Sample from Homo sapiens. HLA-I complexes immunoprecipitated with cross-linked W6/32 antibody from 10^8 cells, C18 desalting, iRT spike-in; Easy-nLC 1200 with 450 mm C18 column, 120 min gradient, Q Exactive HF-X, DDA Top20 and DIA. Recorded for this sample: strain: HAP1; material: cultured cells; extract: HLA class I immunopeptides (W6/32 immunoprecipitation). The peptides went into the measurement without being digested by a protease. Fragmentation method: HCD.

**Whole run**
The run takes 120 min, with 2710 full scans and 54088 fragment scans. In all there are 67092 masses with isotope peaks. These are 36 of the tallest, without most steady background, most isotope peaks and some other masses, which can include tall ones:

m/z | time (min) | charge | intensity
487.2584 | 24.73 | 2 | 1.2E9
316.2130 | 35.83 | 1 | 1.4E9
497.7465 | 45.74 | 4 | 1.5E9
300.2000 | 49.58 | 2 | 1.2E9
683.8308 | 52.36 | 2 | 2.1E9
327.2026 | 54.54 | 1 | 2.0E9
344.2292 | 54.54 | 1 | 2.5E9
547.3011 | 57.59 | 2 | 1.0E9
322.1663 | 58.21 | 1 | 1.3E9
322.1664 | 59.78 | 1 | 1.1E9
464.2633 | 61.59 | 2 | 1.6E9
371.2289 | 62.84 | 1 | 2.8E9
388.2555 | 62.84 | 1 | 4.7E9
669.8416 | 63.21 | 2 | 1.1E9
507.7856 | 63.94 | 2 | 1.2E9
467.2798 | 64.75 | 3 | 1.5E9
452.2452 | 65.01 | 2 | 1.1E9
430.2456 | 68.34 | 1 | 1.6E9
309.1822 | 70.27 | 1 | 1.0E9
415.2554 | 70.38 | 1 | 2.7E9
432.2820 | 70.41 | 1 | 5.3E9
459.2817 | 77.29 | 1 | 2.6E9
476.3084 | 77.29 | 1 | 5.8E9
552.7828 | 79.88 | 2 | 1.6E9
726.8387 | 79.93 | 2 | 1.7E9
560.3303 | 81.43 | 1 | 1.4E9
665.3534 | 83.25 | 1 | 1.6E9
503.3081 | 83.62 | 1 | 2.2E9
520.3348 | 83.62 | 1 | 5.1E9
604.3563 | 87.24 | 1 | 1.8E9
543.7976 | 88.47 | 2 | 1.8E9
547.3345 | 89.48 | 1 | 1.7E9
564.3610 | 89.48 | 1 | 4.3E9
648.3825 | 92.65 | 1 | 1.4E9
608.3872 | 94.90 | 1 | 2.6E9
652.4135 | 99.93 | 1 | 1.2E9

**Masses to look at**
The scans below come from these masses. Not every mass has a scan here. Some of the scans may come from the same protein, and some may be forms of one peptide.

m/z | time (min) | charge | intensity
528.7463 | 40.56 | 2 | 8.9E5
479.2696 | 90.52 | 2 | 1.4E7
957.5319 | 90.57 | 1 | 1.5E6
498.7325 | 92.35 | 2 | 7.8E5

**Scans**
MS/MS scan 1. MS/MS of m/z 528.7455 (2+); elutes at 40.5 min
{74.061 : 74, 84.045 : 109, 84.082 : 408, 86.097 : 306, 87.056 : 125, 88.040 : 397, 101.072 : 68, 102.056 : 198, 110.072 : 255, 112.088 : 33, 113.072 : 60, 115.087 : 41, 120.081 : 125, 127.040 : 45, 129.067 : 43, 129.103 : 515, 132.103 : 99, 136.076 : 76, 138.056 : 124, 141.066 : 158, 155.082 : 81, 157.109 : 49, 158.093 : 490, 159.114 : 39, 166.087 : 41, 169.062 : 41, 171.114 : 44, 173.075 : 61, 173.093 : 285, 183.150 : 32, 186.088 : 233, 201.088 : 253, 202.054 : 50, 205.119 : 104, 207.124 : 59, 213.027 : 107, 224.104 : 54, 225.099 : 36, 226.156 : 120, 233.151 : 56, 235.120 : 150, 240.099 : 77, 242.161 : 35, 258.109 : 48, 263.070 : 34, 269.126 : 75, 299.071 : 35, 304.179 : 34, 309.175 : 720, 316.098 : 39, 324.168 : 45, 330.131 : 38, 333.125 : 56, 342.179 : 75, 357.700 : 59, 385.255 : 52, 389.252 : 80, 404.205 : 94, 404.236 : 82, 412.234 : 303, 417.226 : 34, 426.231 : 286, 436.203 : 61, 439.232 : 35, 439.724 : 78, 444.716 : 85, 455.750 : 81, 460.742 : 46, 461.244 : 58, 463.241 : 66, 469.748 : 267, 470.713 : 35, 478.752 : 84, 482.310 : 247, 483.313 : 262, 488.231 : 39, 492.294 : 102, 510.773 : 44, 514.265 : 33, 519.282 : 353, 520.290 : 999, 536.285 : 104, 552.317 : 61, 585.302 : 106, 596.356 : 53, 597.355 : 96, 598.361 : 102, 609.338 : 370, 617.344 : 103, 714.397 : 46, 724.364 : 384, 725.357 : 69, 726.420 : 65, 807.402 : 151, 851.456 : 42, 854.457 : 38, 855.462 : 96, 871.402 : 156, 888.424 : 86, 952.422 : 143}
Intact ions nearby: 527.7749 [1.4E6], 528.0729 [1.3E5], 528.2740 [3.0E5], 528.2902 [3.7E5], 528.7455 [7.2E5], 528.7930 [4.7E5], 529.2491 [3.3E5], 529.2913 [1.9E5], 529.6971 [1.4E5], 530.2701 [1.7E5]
Fragment ions: 132.10 -> y1 +L | 233.15 -> y2 +T | 389.25 -> y3 +R | 552.32 -> y4 +Y | 609.34 -> y5 +G | 724.36 -> y6 +D | 871.40 -> y7 +M[Oxidation] | 436.20 -> y7²⁺ | 186.09 -> b2 +NA | 333.13 -> b3 +M[Oxidation] | 807.40 -> y7-CH4SO | 404.21 -> y7-CH4SO²⁺ | 169.06 -> b2-NH3 | 269.13 -> b3-CH4SO | 316.10 -> b3-NH3 | 87.06 -> a1 | 158.09 -> a2 | 74.06 -> imm T | 86.10 -> imm L/I | 88.04 -> imm D | 112.09 -> imm R-NH3 | 136.08 -> imm Y
Candidates, best first:
- NAM[Oxidation]DGYRTL (prob. 0.99)
Protein: Phospholipid-transporting ATPase IG (ATP11C, Q8NB49)
Probably mixed in: RLSYPPHSV, charge 2, m/z 528.29; its peaks: 205.12 -> y2 | 342.18 -> y3 | 439.23 -> y4 | 520.29 -> b4 | 536.29 -> y5 | 617.34 -> b5 | 714.40 -> b6 | 851.46 -> b7

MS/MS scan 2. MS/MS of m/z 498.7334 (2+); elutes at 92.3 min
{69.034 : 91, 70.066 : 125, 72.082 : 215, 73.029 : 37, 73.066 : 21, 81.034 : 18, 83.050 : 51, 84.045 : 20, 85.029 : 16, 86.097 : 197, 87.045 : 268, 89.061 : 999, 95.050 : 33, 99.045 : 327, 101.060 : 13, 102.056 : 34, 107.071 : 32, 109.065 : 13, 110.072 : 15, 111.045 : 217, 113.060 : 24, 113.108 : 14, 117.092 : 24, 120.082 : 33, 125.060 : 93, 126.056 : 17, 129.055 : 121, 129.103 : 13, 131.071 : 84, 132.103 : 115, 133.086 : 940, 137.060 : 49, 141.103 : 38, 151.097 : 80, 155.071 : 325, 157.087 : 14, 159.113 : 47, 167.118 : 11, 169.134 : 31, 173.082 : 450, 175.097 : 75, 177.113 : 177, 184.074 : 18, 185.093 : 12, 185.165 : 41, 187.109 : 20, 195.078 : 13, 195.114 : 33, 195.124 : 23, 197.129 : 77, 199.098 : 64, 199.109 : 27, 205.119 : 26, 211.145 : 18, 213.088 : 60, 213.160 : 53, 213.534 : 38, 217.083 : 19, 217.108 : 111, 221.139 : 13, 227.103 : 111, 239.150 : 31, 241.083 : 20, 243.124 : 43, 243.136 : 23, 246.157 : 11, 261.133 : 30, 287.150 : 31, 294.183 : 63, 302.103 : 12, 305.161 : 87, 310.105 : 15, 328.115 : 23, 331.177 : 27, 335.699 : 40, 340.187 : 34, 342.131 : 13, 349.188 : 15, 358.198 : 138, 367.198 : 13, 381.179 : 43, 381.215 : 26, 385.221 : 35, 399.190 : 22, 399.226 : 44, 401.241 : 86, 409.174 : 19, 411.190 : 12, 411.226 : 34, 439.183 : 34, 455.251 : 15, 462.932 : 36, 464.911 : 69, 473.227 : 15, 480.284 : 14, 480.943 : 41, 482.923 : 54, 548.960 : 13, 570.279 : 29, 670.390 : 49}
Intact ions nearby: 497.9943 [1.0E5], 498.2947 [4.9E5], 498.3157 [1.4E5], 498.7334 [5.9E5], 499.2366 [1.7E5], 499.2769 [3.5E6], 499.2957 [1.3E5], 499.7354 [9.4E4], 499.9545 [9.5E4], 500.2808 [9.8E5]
Fragment ions: 132.10 -> y1 +L | 358.20 -> y3 +PE | 473.23 -> y4 +D | 570.28 -> y5 +P | 241.08 -> b2 +[Gln->pyro-Glu]-QE | 328.12 -> b3 +S | 243.14 -> y2-H2O | 340.19 -> y3-H2O | 310.11 -> b3-H2O | 409.17 -> b4-H2O | 84.05 -> a1 | 213.09 -> a2 | 70.07 -> imm P | 72.08 -> imm V | 86.10 -> imm L/I | 102.06 -> imm E
Candidates, best first:
- [Gln->pyro-Glu]-QESVPDPEL (prob. 0.90)
Protein: Ubiquitin-like protein 7 (UBL7, Q96S82)

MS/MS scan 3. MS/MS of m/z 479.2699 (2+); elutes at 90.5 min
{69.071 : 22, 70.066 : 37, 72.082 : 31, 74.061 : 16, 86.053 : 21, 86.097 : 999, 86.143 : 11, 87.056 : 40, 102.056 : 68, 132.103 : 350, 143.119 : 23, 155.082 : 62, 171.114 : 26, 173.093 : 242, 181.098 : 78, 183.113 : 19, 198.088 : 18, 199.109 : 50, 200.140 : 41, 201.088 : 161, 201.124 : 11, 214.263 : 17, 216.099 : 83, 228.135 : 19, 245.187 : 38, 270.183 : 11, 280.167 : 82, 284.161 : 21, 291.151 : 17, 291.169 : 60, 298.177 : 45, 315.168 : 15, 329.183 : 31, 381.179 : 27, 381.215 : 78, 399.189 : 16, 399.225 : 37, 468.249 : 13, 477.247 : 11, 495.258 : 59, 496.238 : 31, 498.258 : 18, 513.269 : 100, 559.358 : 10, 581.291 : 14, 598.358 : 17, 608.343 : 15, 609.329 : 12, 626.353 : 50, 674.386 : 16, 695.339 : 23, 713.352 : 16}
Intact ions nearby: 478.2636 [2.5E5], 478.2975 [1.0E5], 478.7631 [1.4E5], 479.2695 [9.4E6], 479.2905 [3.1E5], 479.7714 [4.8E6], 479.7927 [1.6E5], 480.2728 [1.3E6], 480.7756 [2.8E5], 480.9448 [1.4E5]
Fragment ions: 132.10 -> y1 +L | 245.19 -> y2 +I | 201.09 -> b2 +AE | 399.19 -> b4 +PT | 498.26 -> b5 +V | 713.35 -> b7 +TN | 381.18 -> b4-H2O | 581.29 -> b6-H2O | 695.34 -> b7-H2O | 173.09 -> a2 | 171.11 -> int(PT-CO) | 181.10 -> int(PT-H2O) | 183.11 -> int(TV-H2O) | 198.09 -> int(TN-H2O) | 199.11 -> int(PT) | 200.14 -> int(NI-CO) | 201.12 -> int(TV) | 216.10 -> int(TN) | 228.14 -> int(NI) | 280.17 -> int(PTV-H2O) | 298.18 -> int(PTV) | 315.17 -> int(VTN) | 329.18 -> int(TNI) | 399.23 -> int(PTVT) | 513.27 -> int(PTVTN) | 626.35 -> int(PTVTNI) | 70.07 -> imm P | 72.08 -> imm V | 74.06 -> imm T | 86.10 -> imm L/I | 87.06 -> imm N | 102.06 -> imm E
Candidates, best first:
- AEPTVTNIL (prob. 0.98)
Protein: Mediator of RNA polymerase II transcription subunit 24 (MED24, O75448)

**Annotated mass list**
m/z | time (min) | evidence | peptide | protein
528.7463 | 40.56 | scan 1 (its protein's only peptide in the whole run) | NAM[Oxidation]DGYRTL | ATP11C (rests on one peptide)
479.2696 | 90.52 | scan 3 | AEPTVTNIL | MED24
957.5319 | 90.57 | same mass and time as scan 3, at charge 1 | AEPTVTNIL | MED24
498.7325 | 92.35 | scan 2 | [Gln->pyro-Glu]-QESVPDPEL | UBL7